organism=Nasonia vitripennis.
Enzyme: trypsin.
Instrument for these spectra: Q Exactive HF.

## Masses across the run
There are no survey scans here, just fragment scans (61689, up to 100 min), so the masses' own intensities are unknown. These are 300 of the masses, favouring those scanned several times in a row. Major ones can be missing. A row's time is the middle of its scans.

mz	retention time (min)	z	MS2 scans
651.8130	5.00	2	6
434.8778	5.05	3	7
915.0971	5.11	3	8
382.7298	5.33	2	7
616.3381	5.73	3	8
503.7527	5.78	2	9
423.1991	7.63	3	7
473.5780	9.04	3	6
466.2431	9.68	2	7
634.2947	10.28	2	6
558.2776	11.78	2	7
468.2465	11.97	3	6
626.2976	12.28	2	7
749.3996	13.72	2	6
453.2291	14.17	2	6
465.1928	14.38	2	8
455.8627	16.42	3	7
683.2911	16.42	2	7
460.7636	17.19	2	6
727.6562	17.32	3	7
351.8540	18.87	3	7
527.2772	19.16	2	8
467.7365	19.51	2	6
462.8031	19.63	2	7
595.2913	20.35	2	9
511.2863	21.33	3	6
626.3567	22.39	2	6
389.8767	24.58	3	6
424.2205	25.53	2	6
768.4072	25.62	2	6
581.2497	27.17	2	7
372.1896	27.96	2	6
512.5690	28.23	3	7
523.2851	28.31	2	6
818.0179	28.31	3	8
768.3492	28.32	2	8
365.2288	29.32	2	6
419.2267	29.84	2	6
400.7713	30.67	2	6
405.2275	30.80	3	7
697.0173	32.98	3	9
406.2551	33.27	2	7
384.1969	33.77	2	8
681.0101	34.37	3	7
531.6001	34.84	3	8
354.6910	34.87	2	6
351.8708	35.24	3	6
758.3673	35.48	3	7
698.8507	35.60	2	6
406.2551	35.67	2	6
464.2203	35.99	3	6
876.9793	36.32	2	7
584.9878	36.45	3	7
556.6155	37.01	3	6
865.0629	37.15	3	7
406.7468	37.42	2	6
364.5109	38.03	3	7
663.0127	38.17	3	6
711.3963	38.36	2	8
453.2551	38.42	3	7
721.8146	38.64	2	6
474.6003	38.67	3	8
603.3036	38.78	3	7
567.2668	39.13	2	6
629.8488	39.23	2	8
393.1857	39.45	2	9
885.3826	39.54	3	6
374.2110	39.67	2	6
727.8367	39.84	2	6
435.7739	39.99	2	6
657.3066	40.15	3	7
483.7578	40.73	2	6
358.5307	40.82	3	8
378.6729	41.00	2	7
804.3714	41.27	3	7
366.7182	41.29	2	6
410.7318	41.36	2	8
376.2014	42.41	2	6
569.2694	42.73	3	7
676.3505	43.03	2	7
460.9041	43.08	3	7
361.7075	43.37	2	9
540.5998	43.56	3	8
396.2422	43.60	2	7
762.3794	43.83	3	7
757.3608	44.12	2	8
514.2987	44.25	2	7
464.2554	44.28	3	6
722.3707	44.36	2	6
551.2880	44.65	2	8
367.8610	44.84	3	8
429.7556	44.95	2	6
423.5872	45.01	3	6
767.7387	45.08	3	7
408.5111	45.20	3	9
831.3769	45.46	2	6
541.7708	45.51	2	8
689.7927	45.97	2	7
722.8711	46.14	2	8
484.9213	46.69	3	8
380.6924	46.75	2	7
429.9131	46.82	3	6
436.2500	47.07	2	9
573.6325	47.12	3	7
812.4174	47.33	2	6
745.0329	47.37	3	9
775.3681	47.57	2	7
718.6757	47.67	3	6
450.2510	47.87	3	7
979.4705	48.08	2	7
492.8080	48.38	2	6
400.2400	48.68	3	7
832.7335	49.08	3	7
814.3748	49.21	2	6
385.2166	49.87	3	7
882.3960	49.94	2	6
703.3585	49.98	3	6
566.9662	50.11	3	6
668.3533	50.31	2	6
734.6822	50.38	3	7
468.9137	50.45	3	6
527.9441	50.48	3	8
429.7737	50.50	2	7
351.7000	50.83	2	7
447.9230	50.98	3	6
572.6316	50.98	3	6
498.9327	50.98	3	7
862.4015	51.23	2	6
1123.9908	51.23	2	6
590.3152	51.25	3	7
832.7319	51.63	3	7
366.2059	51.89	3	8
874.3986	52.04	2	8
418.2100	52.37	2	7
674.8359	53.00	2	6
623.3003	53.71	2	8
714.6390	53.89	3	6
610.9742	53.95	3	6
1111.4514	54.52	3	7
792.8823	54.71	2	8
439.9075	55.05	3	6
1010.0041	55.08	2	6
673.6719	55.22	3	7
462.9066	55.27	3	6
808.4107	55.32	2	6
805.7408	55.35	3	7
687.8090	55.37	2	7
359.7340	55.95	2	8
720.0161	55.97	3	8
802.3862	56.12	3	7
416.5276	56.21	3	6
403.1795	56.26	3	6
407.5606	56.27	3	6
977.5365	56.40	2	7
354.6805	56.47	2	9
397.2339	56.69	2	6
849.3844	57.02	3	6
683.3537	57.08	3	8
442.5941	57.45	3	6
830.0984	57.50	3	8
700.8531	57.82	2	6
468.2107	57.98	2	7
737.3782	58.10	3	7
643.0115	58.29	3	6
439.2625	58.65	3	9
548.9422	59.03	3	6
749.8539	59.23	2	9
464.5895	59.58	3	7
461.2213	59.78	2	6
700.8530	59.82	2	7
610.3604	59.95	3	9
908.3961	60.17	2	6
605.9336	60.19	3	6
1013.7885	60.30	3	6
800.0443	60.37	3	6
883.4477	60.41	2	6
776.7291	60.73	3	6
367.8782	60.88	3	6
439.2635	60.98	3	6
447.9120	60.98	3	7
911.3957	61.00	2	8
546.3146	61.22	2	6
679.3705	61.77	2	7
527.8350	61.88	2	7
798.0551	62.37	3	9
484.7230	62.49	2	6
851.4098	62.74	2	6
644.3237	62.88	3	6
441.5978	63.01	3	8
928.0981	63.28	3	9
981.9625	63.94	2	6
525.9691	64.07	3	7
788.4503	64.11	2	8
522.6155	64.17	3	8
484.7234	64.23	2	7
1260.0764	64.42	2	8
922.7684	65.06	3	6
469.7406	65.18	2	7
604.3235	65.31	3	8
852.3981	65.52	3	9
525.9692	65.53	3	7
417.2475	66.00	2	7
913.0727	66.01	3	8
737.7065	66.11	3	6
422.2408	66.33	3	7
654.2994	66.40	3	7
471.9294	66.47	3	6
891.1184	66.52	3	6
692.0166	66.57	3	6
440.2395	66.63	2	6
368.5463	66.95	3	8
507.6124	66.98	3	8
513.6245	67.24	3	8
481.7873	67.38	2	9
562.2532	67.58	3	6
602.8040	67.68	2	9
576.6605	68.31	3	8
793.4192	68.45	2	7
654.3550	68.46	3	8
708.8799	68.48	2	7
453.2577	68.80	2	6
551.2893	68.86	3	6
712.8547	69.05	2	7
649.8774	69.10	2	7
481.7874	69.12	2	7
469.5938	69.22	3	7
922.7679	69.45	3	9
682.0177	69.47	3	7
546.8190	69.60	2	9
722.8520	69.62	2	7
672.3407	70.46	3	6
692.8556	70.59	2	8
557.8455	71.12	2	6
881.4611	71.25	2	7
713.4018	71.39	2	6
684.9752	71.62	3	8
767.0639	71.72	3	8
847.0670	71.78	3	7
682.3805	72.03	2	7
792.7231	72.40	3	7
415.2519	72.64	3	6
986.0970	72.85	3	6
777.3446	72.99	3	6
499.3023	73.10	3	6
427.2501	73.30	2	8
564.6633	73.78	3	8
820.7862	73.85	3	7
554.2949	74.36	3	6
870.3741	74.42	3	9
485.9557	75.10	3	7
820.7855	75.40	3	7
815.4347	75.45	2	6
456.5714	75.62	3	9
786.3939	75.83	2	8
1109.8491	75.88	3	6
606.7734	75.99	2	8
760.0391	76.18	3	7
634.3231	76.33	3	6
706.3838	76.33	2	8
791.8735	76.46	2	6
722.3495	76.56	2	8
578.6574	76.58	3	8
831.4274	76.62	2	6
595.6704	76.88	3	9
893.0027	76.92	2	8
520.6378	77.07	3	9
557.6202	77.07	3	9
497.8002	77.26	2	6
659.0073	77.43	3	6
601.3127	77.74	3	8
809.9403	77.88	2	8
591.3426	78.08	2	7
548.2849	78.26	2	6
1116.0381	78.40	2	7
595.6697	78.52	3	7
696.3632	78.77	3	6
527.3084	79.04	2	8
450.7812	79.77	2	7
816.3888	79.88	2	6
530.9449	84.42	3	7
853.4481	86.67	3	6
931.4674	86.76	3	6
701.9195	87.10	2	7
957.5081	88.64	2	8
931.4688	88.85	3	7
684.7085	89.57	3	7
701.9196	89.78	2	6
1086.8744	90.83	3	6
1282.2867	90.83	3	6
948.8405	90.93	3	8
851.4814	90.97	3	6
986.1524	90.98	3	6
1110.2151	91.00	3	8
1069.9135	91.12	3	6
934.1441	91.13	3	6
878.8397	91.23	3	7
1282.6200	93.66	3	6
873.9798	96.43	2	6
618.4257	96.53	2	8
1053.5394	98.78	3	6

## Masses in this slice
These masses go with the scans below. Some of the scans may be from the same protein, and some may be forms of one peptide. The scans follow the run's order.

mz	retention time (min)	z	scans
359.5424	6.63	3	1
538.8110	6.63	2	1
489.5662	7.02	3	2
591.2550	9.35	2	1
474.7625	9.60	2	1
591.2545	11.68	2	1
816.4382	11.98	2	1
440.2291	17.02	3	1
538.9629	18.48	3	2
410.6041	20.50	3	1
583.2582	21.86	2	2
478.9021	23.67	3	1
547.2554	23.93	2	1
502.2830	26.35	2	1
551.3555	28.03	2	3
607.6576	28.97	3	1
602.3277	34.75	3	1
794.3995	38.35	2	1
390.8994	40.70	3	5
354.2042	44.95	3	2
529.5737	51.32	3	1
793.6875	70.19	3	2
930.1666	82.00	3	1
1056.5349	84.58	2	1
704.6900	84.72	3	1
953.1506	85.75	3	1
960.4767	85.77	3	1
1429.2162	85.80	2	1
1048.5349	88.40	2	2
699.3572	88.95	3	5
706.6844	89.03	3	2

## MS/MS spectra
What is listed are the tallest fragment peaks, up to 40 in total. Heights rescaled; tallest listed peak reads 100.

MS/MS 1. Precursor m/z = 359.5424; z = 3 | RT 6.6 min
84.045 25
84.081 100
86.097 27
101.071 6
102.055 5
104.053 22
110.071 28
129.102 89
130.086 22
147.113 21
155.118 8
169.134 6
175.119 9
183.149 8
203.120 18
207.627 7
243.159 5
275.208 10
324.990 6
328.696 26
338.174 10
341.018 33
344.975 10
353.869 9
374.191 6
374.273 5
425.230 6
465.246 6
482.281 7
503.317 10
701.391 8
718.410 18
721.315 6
First choice: KVMSQEVKK, very strong, 99%
From: Moesin/ezrin/radixin homolog 1 (A0A7M7QEG5)
Assignments: 84.081 is immonium K-NH3, 129.102 is y1-H2O, 84.045 is immonium E-H2O, 130.086 is y1-NH3, 104.053 is immonium M, 147.113 is y1, 718.410 is y6, 503.317 is y4, 275.208 is y2, 353.869 is precursor-NH3 3+, 701.391 is y6-NH3, 101.071 is immonium Q, 425.230 is y7 2+, 243.159 is y4-H2O 2+, 374.273 is y3, 102.055 is immonium E

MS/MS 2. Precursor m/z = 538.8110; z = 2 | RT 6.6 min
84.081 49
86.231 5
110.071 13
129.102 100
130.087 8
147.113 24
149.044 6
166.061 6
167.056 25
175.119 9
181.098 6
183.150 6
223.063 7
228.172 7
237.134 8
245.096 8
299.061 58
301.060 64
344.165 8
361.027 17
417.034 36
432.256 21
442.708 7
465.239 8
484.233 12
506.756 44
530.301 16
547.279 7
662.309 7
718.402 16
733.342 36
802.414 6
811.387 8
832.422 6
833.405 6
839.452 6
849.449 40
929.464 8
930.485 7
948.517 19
First choice: KVMSQEVKK, very strong, 99%
From: Moesin/ezrin/radixin homolog 1 (A0A7M7QEG5)
Assignments: 129.102 is y1-H2O, 84.081 is immonium K-NH3, 849.449 is y7, 147.113 is y1, 948.517 is y8, 718.402 is y6, 530.301 is precursor-NH3 2+, 130.087 is y1-NH3, 228.172 is b2, 832.422 is y7-NH3, 802.414 is b7

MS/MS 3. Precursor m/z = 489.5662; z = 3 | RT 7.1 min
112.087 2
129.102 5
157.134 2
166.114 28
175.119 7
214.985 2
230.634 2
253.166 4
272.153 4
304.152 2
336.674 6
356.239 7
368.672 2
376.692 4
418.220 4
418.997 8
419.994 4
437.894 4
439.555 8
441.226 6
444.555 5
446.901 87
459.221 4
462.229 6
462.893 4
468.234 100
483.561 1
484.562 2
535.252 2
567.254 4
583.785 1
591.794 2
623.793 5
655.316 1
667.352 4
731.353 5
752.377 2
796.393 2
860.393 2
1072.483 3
First choice: LRNM[+15.9949]AEEM[+15.9949]ERR, very strong, 99%
From: Moesin/ezrin/radixin homolog 1 (A0A7M7QEG5)
Assignments: 468.234 is precursor-CH4SO 3+, 166.114 is y2 2+, 175.119 is y1, 356.239 is a3, 336.674 is y5-CH4SO 2+, 731.353 is b6, 272.153 is y4-CH4SO 2+, 667.352 is b6-CH4SO, 253.166 is b2-NH3, 368.672 is y5 2+, 304.152 is y4 2+, 860.393 is b7, 796.393 is b7-CH4SO, 112.087 is immonium R-NH3, 230.634 is y3 2+, 483.561 is precursor-H2O 3+

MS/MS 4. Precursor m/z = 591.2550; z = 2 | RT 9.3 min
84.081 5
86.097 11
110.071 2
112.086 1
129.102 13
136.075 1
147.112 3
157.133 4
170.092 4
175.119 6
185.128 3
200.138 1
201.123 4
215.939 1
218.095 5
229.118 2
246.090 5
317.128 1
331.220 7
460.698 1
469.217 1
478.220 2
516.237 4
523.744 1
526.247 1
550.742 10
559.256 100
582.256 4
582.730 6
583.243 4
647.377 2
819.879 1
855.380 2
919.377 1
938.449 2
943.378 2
First choice: NMAEEM[+15.9949]ERR, strong, 90%
From: Moesin/ezrin/radixin homolog 1 (A0A7M7QEG5)
Assignments: 559.256 is precursor-CH4SO 2+, 331.220 is y2, 175.119 is y1, 246.090 is b2, 218.095 is a2, 582.256 is precursor-H2O 2+, 317.128 is b3, 919.377 is y7-NH3, 112.086 is immonium R-NH3

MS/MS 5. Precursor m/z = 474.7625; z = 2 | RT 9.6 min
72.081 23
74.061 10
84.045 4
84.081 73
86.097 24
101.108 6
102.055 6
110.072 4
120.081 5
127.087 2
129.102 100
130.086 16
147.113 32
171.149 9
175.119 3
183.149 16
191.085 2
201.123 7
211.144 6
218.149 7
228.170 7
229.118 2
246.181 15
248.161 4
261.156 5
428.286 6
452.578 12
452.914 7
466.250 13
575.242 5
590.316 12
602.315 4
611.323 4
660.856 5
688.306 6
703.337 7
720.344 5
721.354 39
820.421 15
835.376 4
Compared with scan 1, the neutral mass is about 128.09 Da lighter. Shared peaks include that scan's y1. Moved by the same mass: scan 1's y3 to 246.181 (y2 here), y6 to 590.316 (y5 here).
First choice: KVMSQEVK, very strong, 99%
From: Moesin/ezrin/radixin homolog 1 (A0A7M7QEG5)
Assignments: 129.102 is y1-H2O, 84.081 is immonium K-NH3, 721.354 is y6, 147.113 is y1, 72.081 is immonium V, 130.086 is y1-NH3, 246.181 is y2, 820.421 is y7, 466.250 is precursor-NH3 2+, 590.316 is y5, 703.337 is b6, 228.170 is b2, 102.055 is immonium E, 211.144 is b2-NH3, 101.108 is a1, 84.045 is immonium E-H2O

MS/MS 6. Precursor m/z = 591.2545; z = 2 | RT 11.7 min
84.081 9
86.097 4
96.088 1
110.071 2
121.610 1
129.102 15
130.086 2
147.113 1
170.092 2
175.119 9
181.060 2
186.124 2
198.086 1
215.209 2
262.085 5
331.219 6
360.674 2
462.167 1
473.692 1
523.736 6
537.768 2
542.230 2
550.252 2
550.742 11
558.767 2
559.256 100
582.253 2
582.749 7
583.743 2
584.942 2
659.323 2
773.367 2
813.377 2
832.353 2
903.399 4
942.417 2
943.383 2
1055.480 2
First choice: NM[+15.9949]AEEMERR, very strong, 98%
From: Moesin/ezrin/radixin homolog 1 (A0A7M7QEG5)
Assignments: 559.256 is precursor-CH4SO 2+, 175.119 is y1, 582.749 is precursor-NH3 2+, 331.219 is y2, 262.085 is b2, 903.399 is y7-NH3, 832.353 is y6-NH3, 360.674 is y5 2+, 582.253 is precursor-H2O 2+, 198.086 is b2-CH4SO, 462.167 is b4

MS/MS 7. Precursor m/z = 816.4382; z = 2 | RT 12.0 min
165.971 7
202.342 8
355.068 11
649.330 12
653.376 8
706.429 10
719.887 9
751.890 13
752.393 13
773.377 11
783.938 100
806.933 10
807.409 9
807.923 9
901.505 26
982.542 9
First choice: RRKPDTIDVQQM[+15.9949]K isolated at M+1, weak, 60%
From: Moesin/ezrin/radixin homolog 1 (A0A7M7QEG5), if the peptide is right
Assignments: 783.938 is precursor-CH4SO 2+, 649.330 is y5, 806.933 is precursor-H2O 2+, 982.542 is b8, 807.409 is precursor-NH3 2+, 653.376 is b5

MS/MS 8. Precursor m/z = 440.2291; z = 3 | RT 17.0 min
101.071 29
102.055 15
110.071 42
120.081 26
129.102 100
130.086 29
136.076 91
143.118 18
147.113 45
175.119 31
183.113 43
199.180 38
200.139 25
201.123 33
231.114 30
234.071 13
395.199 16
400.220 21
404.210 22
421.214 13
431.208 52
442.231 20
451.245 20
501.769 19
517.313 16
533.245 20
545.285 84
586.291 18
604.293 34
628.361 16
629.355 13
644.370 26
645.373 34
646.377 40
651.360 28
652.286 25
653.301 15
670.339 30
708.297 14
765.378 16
First choice: KPDTIDVQQM[+15.9949]K, strong, 90%
From: Moesin/ezrin/radixin homolog 1 (A0A7M7QEG5)
Assignments: 129.102 is y1-H2O, 147.113 is y1, 670.339 is b6, 101.071 is immonium Q, 130.086 is y1-NH3, 533.245 is y4-NH3, 442.231 is b4, 653.301 is b6-NH3

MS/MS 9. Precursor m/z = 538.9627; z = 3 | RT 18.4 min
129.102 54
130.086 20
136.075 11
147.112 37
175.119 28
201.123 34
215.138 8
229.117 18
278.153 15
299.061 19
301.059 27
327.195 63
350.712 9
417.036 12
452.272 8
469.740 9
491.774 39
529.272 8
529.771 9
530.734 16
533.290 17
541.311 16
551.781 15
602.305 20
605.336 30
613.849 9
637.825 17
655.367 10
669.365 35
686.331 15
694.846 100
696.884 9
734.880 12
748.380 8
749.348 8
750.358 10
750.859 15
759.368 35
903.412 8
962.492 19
First choice: RRKPDTIDVQQMK, very strong, 99%
From: Moesin/ezrin/radixin homolog 1 (A0A7M7QEG5)
Assignments: 327.195 is b5 2+, 129.102 is y1-H2O, 491.774 is b8 2+, 147.112 is y1, 669.365 is b11 2+, 605.336 is b10 2+, 130.086 is y1-NH3, 962.492 is y8, 533.290 is precursor-NH3 3+, 541.311 is b9 2+, 278.153 is y2, 734.880 is b12 2+

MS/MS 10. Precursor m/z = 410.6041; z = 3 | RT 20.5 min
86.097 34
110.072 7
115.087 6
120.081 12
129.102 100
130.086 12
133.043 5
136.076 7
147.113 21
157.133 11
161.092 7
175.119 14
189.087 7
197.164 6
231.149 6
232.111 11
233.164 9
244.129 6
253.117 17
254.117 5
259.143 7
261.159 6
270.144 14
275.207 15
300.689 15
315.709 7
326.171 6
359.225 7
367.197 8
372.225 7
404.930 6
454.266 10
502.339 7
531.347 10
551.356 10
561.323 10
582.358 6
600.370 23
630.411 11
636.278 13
First choice: KFIIKPIDKK, very strong, 99%
From: Moesin/ezrin/radixin homolog 1 (A0A7M7QEG5)
Assignments: 129.102 is y1-H2O, 86.097 is immonium L/I, 600.370 is y5, 147.113 is y1, 275.207 is y2, 300.689 is y5 2+, 120.081 is immonium F, 130.086 is y1-NH3, 454.266 is KPID internal, 551.356 is y9 2+, 372.225 is b3-NH3, 259.143 is b2-NH3, 502.339 is b4, 326.171 is PID internal, 404.930 is precursor-NH3 3+, 582.358 is y5-H2O

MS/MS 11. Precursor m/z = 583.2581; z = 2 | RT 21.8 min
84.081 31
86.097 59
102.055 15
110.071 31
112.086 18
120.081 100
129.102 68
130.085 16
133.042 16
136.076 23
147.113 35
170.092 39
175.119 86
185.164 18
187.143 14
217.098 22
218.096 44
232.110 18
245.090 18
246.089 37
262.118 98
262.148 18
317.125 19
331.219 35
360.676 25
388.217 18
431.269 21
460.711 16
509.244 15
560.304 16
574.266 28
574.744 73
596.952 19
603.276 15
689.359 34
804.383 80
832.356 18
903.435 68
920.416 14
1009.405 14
Compared with scan 6, the neutral mass is about 15.99 Da lighter. Shared peaks include scan 6's y1, y2 and y5 2+. Moved by the same mass: scan 6's b2 to 246.089.
First choice: NMAEEMERR, very strong, 99%
From: Moesin/ezrin/radixin homolog 1 (A0A7M7QEG5)
Assignments: 175.119 is y1, 574.744 is precursor-NH3 2+, 218.096 is a2, 246.089 is b2, 331.219 is y2, 574.266 is y4-NH3, 360.676 is y5 2+, 317.125 is b3, 832.356 is y6-NH3, 112.086 is immonium R-NH3, 460.711 is y7 2+, 102.055 is immonium E, 920.416 is y7

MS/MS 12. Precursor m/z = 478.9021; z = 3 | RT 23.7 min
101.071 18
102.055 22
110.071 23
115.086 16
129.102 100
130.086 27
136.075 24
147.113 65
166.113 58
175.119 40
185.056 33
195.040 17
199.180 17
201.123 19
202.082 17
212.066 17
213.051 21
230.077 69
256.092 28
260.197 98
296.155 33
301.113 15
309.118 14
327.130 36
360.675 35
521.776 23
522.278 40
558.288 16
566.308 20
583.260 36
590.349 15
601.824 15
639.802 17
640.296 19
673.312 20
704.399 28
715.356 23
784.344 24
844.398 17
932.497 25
Compared with scan 6, the neutral mass is about 253.19 Da heavier. Recurring here: scan 6's y1 and y5 2+. Shifted by that mass: that scan's b4 to 715.356 (b6 here).
First choice: LRNMAEEMERR, very strong, 99%
From: Moesin/ezrin/radixin homolog 1 (A0A7M7QEG5)
Assignments: 166.113 is y2 2+, 175.119 is y1, 583.260 is y9 2+, 360.675 is y5 2+, 296.155 is y4 2+, 715.356 is b6, 102.055 is immonium E, 844.398 is b7

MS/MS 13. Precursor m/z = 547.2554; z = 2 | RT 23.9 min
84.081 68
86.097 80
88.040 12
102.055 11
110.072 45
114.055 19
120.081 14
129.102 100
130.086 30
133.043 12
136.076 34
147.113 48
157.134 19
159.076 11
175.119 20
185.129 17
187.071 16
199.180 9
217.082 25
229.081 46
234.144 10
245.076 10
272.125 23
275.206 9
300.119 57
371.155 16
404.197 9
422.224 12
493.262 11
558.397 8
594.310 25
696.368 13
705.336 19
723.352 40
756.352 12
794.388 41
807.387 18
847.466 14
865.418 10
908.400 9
First choice: [+42.0106]-ADAAETASTSK, very strong, 99%
From: Adenosylhomocysteinase (A0A7M7H6N2)
Assignments: 129.102 is y1-H2O, 84.081 is immonium K-NH3, 300.119 is b3, 147.113 is y1, 229.081 is b2, 794.388 is y8, 723.352 is y7, 130.086 is y1-NH3, 594.310 is y6, 272.125 is a3, 114.055 is b1, 705.336 is y7-H2O, 371.155 is b4, 187.071 is DA internal, 422.224 is y4, 88.040 is immonium D, 493.262 is y5, 159.076 is AS internal, 102.055 is immonium E, 234.144 is y2, 865.418 is y9

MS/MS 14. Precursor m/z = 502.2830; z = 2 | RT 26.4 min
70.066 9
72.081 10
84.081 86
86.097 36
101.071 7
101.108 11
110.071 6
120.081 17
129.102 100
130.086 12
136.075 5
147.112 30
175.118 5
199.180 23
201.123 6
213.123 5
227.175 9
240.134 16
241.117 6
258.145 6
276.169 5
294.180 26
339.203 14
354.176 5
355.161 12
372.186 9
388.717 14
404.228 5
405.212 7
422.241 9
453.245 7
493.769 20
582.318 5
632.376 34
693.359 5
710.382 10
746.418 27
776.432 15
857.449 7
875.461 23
First choice: KENPLQFK, very strong, 99%
From: Moesin/ezrin/radixin homolog 1 (A0A7M7QEG5)
Assignments: 129.102 is y1-H2O, 84.081 is immonium K-NH3, 86.097 is immonium L/I, 632.376 is y5, 147.112 is y1, 746.418 is y6, 294.180 is y2, 875.461 is y7, 493.769 is precursor-NH3 2+, 120.081 is immonium F, 240.134 is b2-H2O, 339.203 is PLQ internal, 130.086 is y1-NH3, 355.161 is b3-NH3, 101.108 is a1, 710.382 is b6, 422.241 is y3, 372.186 is b3, 70.066 is immonium P, 405.212 is y3-NH3, 857.449 is b7, 453.245 is NPLQ internal, 101.071 is immonium Q, 241.117 is b2-NH3, 258.145 is b2, 404.228 is y3-H2O, 354.176 is b3-H2O, 693.359 is b6-NH3, 582.318 is b5, 276.169 is y2-H2O

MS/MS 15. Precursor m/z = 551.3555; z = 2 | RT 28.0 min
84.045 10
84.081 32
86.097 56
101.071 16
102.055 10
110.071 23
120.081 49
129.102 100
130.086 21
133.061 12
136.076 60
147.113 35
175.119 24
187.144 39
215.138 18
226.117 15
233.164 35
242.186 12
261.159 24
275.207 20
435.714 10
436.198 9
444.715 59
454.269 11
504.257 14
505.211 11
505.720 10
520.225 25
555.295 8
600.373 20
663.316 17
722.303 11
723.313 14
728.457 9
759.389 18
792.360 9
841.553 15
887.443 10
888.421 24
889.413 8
Compared with scan 10, this peptide measures about 128.09 Da lighter. The peaks in common include that scan's y1, y2 and y5.
First choice: FIIKPIDKK, very strong, 99%
From: Moesin/ezrin/radixin homolog 1 (A0A7M7QEG5)
Assignments: 129.102 is y1-H2O, 86.097 is immonium L/I, 120.081 is immonium F, 147.113 is y1, 233.164 is a2, 84.081 is immonium K-NH3, 261.159 is b2, 130.086 is y1-NH3, 600.373 is y5, 275.207 is y2, 841.553 is y7, 728.457 is y6

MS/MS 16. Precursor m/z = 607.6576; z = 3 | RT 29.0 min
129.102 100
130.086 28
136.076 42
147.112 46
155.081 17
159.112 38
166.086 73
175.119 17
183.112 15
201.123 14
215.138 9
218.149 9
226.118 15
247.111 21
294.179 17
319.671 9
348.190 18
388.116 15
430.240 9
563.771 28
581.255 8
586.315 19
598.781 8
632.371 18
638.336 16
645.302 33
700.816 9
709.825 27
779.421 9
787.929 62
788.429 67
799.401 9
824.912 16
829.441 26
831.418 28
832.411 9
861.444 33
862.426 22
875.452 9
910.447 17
Compared with scan 14, this peptide measures about 817.40 Da heavier. The peaks in common include that scan's y1, y2, y5 and y7.
First choice: VM[+15.9949]SQEVKKENPLQFK, strong, 90%
From: Moesin/ezrin/radixin homolog 1 (A0A7M7QEG5)
Assignments: 129.102 is y1-H2O, 788.429 is y13 2+ isotope, 787.929 is y13 2+, 147.112 is y1, 861.444 is y14 2+, 130.086 is y1-NH3, 829.441 is y14-CH4SO 2+, 247.111 is b2, 632.371 is y5, 294.179 is y2, 183.112 is b2-CH4SO, 875.452 is y7, 779.421 is y13-NH3 2+

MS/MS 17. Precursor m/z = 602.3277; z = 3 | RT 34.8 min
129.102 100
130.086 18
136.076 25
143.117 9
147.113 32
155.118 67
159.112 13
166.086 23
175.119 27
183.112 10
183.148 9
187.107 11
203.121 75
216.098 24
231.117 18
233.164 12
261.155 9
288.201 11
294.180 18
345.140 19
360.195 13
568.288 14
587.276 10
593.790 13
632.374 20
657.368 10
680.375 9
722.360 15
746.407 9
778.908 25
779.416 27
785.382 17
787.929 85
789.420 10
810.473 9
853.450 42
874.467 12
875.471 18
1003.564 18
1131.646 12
Compared with scan 16, the neutral mass is about 15.99 Da lighter. Recurring here: scan 16's y1, y2, y5, y7 and y13 2+. Moved by the same mass, divided by the ion's charge: scan 16's b2 to 231.117, y14 2+ to 853.450.
First choice: VMSQEVKKENPLQFK, very strong, 99%
From: Moesin/ezrin/radixin homolog 1 (A0A7M7QEG5)
Assignments: 129.102 is y1-H2O, 787.929 is y13 2+, 203.121 is a2, 853.450 is y14 2+, 147.113 is y1, 779.416 is y13-NH3 2+, 216.098 is SQ internal, 632.374 is y5, 345.140 is SQE internal, 294.180 is y2, 1003.564 is y8, 875.471 is y7, 130.086 is y1-NH3, 231.117 is b2, 785.382 is b7-NH3, 1131.646 is y9, 746.407 is y6, 680.375 is y11 2+

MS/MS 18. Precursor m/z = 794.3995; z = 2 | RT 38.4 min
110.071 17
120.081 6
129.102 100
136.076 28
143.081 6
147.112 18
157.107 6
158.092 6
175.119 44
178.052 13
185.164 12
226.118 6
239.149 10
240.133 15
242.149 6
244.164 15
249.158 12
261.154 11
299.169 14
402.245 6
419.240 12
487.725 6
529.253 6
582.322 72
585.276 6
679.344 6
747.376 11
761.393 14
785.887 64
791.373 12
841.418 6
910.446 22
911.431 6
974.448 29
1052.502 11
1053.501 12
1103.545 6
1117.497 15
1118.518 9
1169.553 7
First choice: RQAELNEAQEMIR, strong, 90%
From: Moesin/ezrin/radixin homolog 1 (A0A7M7QEG5)
Assignments: 785.887 is precursor-NH3 2+, 175.119 is y1, 419.240 is y3, 747.376 is y6, 1169.553 is b10, 157.107 is y1-H2O, 1103.545 is y9, 841.418 is b7, 585.276 is b10 2+, 158.092 is y1-NH3

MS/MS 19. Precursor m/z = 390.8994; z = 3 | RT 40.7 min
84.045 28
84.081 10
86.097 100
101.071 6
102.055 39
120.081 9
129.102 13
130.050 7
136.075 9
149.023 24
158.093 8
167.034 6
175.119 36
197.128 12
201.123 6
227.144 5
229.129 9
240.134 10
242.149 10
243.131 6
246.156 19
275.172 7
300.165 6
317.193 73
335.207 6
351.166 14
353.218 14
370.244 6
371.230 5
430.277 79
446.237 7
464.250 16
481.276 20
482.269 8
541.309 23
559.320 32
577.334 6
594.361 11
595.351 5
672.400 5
First choice: EKLQLEIAAR, very strong, 99%
From: Moesin/ezrin/radixin homolog 1 (A0A7M7QEG5)
Assignments: 86.097 is immonium L/I, 430.277 is y4, 317.193 is y3, 102.055 is a1, 175.119 is y1, 559.320 is y5, 84.045 is immonium E-H2O, 541.309 is y5-H2O, 481.276 is b4-H2O, 246.156 is y2, 353.218 is b3-H2O, 594.361 is b5-H2O, 84.081 is immonium K-NH3, 240.134 is b2-H2O, 242.149 is LQ internal, 229.129 is y2-NH3, 158.093 is y1-NH3, 370.244 is KLQ internal, 101.071 is immonium Q, 300.165 is y3-NH3, 243.131 is LE internal, 672.400 is y6, 371.230 is b3

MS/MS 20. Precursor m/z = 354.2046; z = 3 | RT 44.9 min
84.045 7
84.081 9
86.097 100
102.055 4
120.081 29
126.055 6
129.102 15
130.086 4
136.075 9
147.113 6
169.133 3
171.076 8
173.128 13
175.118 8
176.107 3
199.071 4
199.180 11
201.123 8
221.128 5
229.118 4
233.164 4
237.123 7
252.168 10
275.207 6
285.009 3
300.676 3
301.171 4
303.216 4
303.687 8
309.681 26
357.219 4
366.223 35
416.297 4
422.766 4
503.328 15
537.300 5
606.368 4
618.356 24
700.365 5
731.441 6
First choice: ESIIDSLKR, very strong, 99%
From: Adenosylhomocysteinase (A0A7M7H6N2)
Assignments: 86.097 is immonium L/I, 366.223 is y6 2+, 309.681 is y5 2+, 618.356 is y5, 503.328 is y4, 173.128 is SI-CO internal, 252.168 is y4 2+, 84.081 is immonium K-NH3, 201.123 is SI internal, 175.118 is y1, 84.045 is immonium E-H2O, 731.441 is y6, 199.071 is b2-H2O, 229.118 is ID internal, 301.171 is y5-NH3 2+, 357.219 is y6-H2O 2+, 303.216 is y2, 422.766 is y7 2+, 102.055 is a1, 416.297 is y3, 300.676 is y5-H2O 2+

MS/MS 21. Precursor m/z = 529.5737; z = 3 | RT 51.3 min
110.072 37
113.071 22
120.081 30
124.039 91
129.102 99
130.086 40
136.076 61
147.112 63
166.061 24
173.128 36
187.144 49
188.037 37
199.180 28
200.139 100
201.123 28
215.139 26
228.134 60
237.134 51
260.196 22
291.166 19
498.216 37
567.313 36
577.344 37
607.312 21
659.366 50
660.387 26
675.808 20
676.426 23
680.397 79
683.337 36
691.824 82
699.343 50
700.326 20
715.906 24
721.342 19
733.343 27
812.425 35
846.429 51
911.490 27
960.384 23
First choice: GM[+15.9949]PREDAMMEYLK, moderate, 80%; alternatively GMPREDAM[+15.9949]MEYLK, very weak, 5%
From: Moesin/ezrin/radixin homolog 1 (A0A7M7QEG5)
Assignments (best match): 129.102 is y1-H2O, 691.824 is y11 2+, 147.112 is y1, 136.076 is immonium Y, 130.086 is y1-NH3, 683.337 is y5, 260.196 is y2

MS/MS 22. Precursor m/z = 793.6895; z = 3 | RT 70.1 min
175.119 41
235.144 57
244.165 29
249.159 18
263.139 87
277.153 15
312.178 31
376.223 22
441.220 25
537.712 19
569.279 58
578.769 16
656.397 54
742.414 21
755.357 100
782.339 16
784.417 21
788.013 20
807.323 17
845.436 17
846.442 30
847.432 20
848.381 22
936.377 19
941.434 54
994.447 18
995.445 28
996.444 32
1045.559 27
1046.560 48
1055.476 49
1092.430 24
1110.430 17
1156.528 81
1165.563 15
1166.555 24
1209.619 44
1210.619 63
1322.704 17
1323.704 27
First choice: M[+15.9949]SKEEWESSITNWWQEHR, very strong, 98%
From: Moesin/ezrin/radixin homolog 1 (A0A7M7QEG5)
Assignments: 755.357 is y5, 1156.528 is y8, 569.279 is y4, 941.434 is y6, 1055.476 is y7, 175.119 is y1, 312.178 is y2, 441.220 is y3, 1092.430 is b9-H2O, 788.013 is precursor-NH3 3+, 936.377 is b7, 1110.430 is b9, 807.323 is b6, 578.769 is y8 2+

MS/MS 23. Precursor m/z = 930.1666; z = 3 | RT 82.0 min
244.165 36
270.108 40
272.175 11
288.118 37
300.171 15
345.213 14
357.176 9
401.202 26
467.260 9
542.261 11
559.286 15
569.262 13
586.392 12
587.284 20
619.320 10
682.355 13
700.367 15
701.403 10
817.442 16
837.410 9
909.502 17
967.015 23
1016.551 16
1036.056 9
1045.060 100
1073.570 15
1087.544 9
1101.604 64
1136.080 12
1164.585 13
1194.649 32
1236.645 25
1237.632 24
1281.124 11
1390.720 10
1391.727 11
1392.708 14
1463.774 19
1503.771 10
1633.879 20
First choice: GTELWLGVDALGLNIYEKDDKLTPK, very strong, 99%
From: Moesin/ezrin/radixin homolog 1 (A0A7M7QEG5)
Assignments: 1045.060 is y19 2+, 1101.604 is y20 2+, 270.108 is b3-H2O, 288.118 is b3, 244.165 is y2, 1194.649 is y21 2+, 401.202 is b4, 1236.645 is y10, 967.015 is y17 2+, 587.284 is b5, 1633.879 is y14, 1463.774 is y12, 909.502 is y16 2+, 817.442 is y14 2+, 1016.551 is y18 2+, 700.367 is b6, 559.286 is a5, 300.171 is LW internal, 345.213 is y3, 682.355 is b6-H2O, 586.392 is y5, 272.175 is LW-CO internal, 1036.056 is y19-H2O 2+, 357.176 is DALG internal

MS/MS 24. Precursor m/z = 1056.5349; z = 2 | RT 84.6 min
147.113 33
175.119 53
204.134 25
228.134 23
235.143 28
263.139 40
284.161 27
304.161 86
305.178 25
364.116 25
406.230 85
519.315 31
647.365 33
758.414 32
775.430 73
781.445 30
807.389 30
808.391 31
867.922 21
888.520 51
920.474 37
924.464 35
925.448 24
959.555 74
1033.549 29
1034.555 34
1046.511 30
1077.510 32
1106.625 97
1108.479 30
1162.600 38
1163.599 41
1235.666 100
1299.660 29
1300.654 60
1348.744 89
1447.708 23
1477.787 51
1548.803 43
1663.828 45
First choice: VTTM[+15.9949]DAELEFAIQQITTGK, very strong, 99%
From: Moesin/ezrin/radixin homolog 1 (A0A7M7QEG5)
Assignments: 1235.666 is y11, 1106.625 is y10, 1348.744 is y12, 406.230 is y4, 959.555 is y9, 775.430 is y7, 888.520 is y8, 1477.787 is y13, 1663.828 is y15, 1548.803 is y14, 647.365 is y6, 147.113 is y1, 758.414 is y7-NH3, 519.315 is y5, 284.161 is b3-H2O, 305.178 is y3, 364.116 is TM[+15.9949]D internal, 204.134 is y2

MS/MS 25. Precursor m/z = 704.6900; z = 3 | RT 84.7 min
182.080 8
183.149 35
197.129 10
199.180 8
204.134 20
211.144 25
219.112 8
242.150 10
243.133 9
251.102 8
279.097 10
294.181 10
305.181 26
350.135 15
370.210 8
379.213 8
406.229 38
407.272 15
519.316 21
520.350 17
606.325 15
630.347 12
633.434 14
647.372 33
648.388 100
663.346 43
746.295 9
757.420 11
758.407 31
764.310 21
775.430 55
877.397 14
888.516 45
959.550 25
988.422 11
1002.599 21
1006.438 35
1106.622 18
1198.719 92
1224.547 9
The same neutral mass as scan 24, at another charge and at about the same time. The peaks in common include that scan's y3, y4, y5, y6, y7, y8, y9 and y10.
First choice: VTTM[+15.9949]DAELEFAIQQITTGK, very strong, 99%
From: Moesin/ezrin/radixin homolog 1 (A0A7M7QEG5)
Assignments: 775.430 is y7, 888.516 is y8, 406.229 is y4, 1006.438 is b9, 647.372 is y6, 758.407 is y7-NH3, 305.181 is y3, 959.550 is y9, 519.316 is y5, 764.310 is b7, 204.134 is y2, 1106.622 is y10, 350.135 is TTM[+15.9949] internal, 877.397 is b8, 630.347 is y6-NH3, 988.422 is b9-H2O, 757.420 is y7-H2O, 242.150 is IQ internal, 1224.547 is b11, 746.295 is b7-H2O, 243.133 is EL internal, 370.210 is IQQ internal, 379.213 is y7-H2O 2+, 219.112 is FA internal

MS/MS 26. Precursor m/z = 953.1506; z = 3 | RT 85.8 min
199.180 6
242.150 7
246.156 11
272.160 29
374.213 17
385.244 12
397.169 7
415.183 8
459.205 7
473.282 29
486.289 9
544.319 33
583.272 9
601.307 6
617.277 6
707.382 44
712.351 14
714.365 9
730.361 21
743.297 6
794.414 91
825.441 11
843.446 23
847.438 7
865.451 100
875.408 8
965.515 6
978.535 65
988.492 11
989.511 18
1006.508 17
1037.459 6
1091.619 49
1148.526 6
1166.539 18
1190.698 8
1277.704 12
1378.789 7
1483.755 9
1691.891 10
First choice: SAILTDEIYC[+57.0215]PSETSVLLASYAVQAR, very strong, 99%
From: Moesin/ezrin/radixin homolog 1 (A0A7M7QEG5)
Assignments: 865.451 is y8, 794.414 is y7, 978.535 is y9, 1091.619 is y10, 707.382 is y6, 544.319 is y5, 473.282 is y4, 272.160 is b3, 843.446 is b8, 730.361 is b7, 1166.539 is b10, 1006.508 is b9, 374.213 is y3, 712.351 is b7-H2O, 385.244 is b4, 825.441 is b8-H2O, 246.156 is y2, 988.492 is b9-H2O, 1691.891 is y16, 486.289 is b5, 415.183 is PSET internal, 459.205 is LTDE internal, 847.438 is y8-H2O, 1148.526 is b10-H2O

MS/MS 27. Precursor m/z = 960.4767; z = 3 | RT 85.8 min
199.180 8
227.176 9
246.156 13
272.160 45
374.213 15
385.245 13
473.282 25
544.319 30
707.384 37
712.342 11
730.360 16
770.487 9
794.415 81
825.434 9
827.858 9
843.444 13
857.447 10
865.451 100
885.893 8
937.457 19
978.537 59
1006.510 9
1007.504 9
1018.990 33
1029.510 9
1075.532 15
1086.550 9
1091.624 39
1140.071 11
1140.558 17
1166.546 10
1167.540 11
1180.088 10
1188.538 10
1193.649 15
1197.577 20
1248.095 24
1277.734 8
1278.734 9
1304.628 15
Relative to scan 26, this peptide measures about 21.98 Da heavier. The peaks in common include that scan's y3, y4, y5, y6, y7, y8, y9 and y10.
First choice: SAILTDEIYC[+57.0215]PSETSVLLASYAVQAR + a sodium ion in place of a proton (+21.982 Da) (site open), strong, 90%
From: Moesin/ezrin/radixin homolog 1 (A0A7M7QEG5)
Assignments: 865.451 is y8, 794.415 is y7, 978.537 is y9, 272.160 is b3, 1091.624 is y10, 707.384 is y6, 1018.990 is y18 2+, 544.319 is y5, 473.282 is y4, 1248.095 is y22 2+, 1197.577 is y21 2+, 937.457 is y17 2+, 730.360 is b7, 374.213 is y3, 1075.532 is y19 2+, 1304.628 is y23 2+, 246.156 is y2, 843.444 is b8, 385.245 is b4, 712.342 is b7-H2O, 1140.071 is y20 2+, 1167.540 is b10 isotope, 857.447 is y16 2+, 1166.546 is b10, 227.176 is IL internal, 1007.504 is b9 isotope, 1278.734 is y12 isotope, 1006.510 is b9, 825.434 is b8-H2O, 1277.734 is y12, 199.180 is IL-CO internal

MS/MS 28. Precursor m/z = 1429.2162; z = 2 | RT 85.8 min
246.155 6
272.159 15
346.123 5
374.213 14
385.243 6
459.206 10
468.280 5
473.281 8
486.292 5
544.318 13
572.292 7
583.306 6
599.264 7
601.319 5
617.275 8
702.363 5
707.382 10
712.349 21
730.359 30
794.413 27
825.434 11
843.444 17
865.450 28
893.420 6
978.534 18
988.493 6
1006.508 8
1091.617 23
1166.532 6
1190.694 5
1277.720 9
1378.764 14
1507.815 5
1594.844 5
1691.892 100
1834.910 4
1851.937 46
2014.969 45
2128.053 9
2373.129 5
The same neutral mass as scan 26, at another charge and at about the same time. Shared peaks include scan 26's y4, y5, y6, y7, y8, y9, y10 and y16.
First choice: SAILTDEIYC[+57.0215]PSETSVLLASYAVQAR, very strong, 99%
From: Moesin/ezrin/radixin homolog 1 (A0A7M7QEG5)
Assignments: 1691.892 is y16, 1851.937 is y17, 2014.969 is y18, 730.359 is b7, 865.450 is y8, 794.413 is y7, 1091.617 is y10, 712.349 is b7-H2O, 978.534 is y9, 843.444 is b8, 272.159 is b3, 374.213 is y3, 1378.764 is y13, 544.318 is y5, 825.434 is b8-H2O, 707.382 is y6, 459.206 is LTDE internal, 1277.720 is y12, 2128.053 is y19, 473.281 is y4, 1006.508 is b9, 385.243 is b4, 1166.532 is b10, 583.306 is b6-H2O, 246.155 is y2, 988.493 is b9-H2O, 1594.844 is y15, 1190.694 is y11, 601.319 is b6, 486.292 is b5, 1507.815 is y14, 468.280 is b5-H2O, 346.123 is TDE internal, 702.363 is a7, 1834.910 is y17-NH3

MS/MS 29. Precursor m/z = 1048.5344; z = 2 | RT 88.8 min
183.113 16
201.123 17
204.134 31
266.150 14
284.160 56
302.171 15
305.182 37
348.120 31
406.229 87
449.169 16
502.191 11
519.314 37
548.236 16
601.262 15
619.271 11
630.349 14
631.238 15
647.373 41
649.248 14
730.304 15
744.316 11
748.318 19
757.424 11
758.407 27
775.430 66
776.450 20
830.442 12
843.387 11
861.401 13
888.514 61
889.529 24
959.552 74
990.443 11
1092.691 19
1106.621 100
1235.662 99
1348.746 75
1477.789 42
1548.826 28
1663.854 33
Against scan 25, the neutral mass is about 15.99 Da lighter. The peaks in common include that scan's y3, y4, y5, y6, y7, y8, y9 and y10. Moved by the same mass: scan 25's b7 to 748.318, b8 to 861.401, b9 to 990.443.
First choice: VTTMDAELEFAIQQITTGK, very strong, 99%
From: Moesin/ezrin/radixin homolog 1 (A0A7M7QEG5)
Assignments: 1106.621 is y10, 1235.662 is y11, 406.229 is y4, 1348.746 is y12, 959.552 is y9, 775.430 is y7, 888.514 is y8, 284.160 is b3-H2O, 1477.789 is y13, 647.373 is y6, 305.182 is y3, 519.314 is y5, 1663.854 is y15, 204.134 is y2, 348.120 is TMD internal, 1548.826 is y14, 758.407 is y7-NH3, 748.318 is b7, 201.123 is b2, 449.169 is TTMD internal, 548.236 is b5, 183.113 is b2-H2O, 730.304 is b7-H2O, 302.171 is b3, 601.262 is b6-H2O, 630.349 is y6-NH3, 861.401 is b8, 990.443 is b9, 843.387 is b8-H2O, 619.271 is b6, 757.424 is y7-H2O

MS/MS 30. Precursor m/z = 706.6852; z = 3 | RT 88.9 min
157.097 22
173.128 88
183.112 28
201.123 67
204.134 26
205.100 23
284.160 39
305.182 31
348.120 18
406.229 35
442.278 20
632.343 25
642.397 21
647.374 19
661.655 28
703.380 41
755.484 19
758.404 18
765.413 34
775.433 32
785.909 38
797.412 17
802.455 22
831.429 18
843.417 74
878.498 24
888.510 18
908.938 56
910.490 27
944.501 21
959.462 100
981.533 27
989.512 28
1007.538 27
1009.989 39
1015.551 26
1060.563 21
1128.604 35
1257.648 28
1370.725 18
First choice: unidentified

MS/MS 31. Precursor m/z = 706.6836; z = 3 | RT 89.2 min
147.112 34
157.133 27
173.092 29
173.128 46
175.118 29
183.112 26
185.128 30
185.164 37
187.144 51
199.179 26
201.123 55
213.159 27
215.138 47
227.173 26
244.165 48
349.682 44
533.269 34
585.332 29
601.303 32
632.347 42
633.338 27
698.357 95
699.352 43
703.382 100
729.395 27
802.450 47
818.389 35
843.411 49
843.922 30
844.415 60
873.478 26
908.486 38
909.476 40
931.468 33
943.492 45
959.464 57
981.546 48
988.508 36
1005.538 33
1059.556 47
First choice: not identified

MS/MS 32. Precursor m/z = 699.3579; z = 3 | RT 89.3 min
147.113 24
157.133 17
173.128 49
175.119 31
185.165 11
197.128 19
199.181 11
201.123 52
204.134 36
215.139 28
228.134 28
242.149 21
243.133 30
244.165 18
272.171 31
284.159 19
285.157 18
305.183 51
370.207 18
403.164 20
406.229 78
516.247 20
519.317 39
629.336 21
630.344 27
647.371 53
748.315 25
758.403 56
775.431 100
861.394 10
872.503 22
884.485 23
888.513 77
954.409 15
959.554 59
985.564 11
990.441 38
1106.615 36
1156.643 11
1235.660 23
The same neutral mass as scan 29, in a different charge state and at about the same time. Recurring here: scan 29's y4, y5, y6, y7, y8, y9, y10 and y11.
First choice: VTTMDAELEFAIQQITTGK, very strong, 99%
From: Moesin/ezrin/radixin homolog 1 (A0A7M7QEG5)
Assignments: 775.431 is y7, 406.229 is y4, 888.513 is y8, 959.554 is y9, 758.403 is y7-NH3, 647.371 is y6, 201.123 is b2, 305.183 is y3, 173.128 is a2, 519.317 is y5, 990.441 is b9, 204.134 is y2, 1106.615 is y10, 243.133 is EL internal, 215.139 is IT internal, 630.344 is y6-NH3, 748.315 is b7, 147.113 is y1, 1235.660 is y11, 242.149 is IQ internal, 197.128 is IT-H2O internal, 284.159 is b3-H2O, 370.207 is IQQ internal, 861.394 is b8

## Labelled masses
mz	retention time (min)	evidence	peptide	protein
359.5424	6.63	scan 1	KVMSQEVKK	Moesin/ezrin/radixin homolog 1 (A0A7M7QEG5)
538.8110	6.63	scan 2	KVMSQEVKK	Moesin/ezrin/radixin homolog 1 (A0A7M7QEG5)
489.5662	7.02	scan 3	LRNM[+15.9949]AEEM[+15.9949]ERR	Moesin/ezrin/radixin homolog 1 (A0A7M7QEG5)
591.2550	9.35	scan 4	NMAEEM[+15.9949]ERR	Moesin/ezrin/radixin homolog 1 (A0A7M7QEG5)
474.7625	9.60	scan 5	KVMSQEVK	Moesin/ezrin/radixin homolog 1 (A0A7M7QEG5)
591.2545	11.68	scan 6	NM[+15.9949]AEEMERR	Moesin/ezrin/radixin homolog 1 (A0A7M7QEG5)
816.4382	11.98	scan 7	RRKPDTIDVQQM[+15.9949]K isolated at M+1 (uncertain)	Moesin/ezrin/radixin homolog 1 (A0A7M7QEG5), if the peptide is right
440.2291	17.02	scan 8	KPDTIDVQQM[+15.9949]K	Moesin/ezrin/radixin homolog 1 (A0A7M7QEG5)
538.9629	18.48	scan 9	RRKPDTIDVQQMK	Moesin/ezrin/radixin homolog 1 (A0A7M7QEG5)
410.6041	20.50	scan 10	KFIIKPIDKK	Moesin/ezrin/radixin homolog 1 (A0A7M7QEG5)
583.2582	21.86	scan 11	NMAEEMERR	Moesin/ezrin/radixin homolog 1 (A0A7M7QEG5)
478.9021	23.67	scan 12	LRNMAEEMERR	Moesin/ezrin/radixin homolog 1 (A0A7M7QEG5)
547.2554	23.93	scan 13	[+42.0106]-ADAAETASTSK	Adenosylhomocysteinase (A0A7M7H6N2)
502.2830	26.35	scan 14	KENPLQFK	Moesin/ezrin/radixin homolog 1 (A0A7M7QEG5)
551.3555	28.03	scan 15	FIIKPIDKK	Moesin/ezrin/radixin homolog 1 (A0A7M7QEG5)
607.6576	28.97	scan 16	VM[+15.9949]SQEVKKENPLQFK	Moesin/ezrin/radixin homolog 1 (A0A7M7QEG5)
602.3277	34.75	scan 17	VMSQEVKKENPLQFK	Moesin/ezrin/radixin homolog 1 (A0A7M7QEG5)
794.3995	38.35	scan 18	RQAELNEAQEMIR	Moesin/ezrin/radixin homolog 1 (A0A7M7QEG5)
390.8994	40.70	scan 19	EKLQLEIAAR	Moesin/ezrin/radixin homolog 1 (A0A7M7QEG5)
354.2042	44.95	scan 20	ESIIDSLKR	Adenosylhomocysteinase (A0A7M7H6N2)
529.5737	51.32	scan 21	GM[+15.9949]PREDAMMEYLK (site uncertain)	Moesin/ezrin/radixin homolog 1 (A0A7M7QEG5)
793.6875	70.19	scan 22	M[+15.9949]SKEEWESSITNWWQEHR	Moesin/ezrin/radixin homolog 1 (A0A7M7QEG5)
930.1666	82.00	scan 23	GTELWLGVDALGLNIYEKDDKLTPK	Moesin/ezrin/radixin homolog 1 (A0A7M7QEG5)
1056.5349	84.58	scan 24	VTTM[+15.9949]DAELEFAIQQITTGK	Moesin/ezrin/radixin homolog 1 (A0A7M7QEG5)
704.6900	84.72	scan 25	VTTM[+15.9949]DAELEFAIQQITTGK	Moesin/ezrin/radixin homolog 1 (A0A7M7QEG5)
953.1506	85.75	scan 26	SAILTDEIYC[+57.0215]PSETSVLLASYAVQAR	Moesin/ezrin/radixin homolog 1 (A0A7M7QEG5)
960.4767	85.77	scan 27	SAILTDEIYC[+57.0215]PSETSVLLASYAVQAR with a sodium ion in place of a proton (+21.982 Da) (unlocalised)	Moesin/ezrin/radixin homolog 1 (A0A7M7QEG5)
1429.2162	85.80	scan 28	SAILTDEIYC[+57.0215]PSETSVLLASYAVQAR	Moesin/ezrin/radixin homolog 1 (A0A7M7QEG5)
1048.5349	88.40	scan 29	VTTMDAELEFAIQQITTGK	Moesin/ezrin/radixin homolog 1 (A0A7M7QEG5)
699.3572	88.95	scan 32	VTTMDAELEFAIQQITTGK	Moesin/ezrin/radixin homolog 1 (A0A7M7QEG5)
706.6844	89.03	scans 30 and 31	unlabelled	-

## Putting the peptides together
- Scans 1, 2, 3, 4, 5, 6, 8, 9, 10, 11, 12, 14, 15, 16, 17, 18, 19, 21, 22, 23, 24, 25, 26, 27, 28, 29 and 32: 17 peptides of Moesin/ezrin/radixin homolog 1 (A0A7M7QEG5). These scans cover residues 9-27, 64-79, 108-133, 163-193, 213-237, 254-263, 294-306, 321-330 and 344-366 of its 572 residues. Scan 7 may belong here too.
- Scans 13 and 20: 2 peptides of Adenosylhomocysteinase (A0A7M7H6N2). These scans cover residues 2-12 and 298-306 of its 533 residues.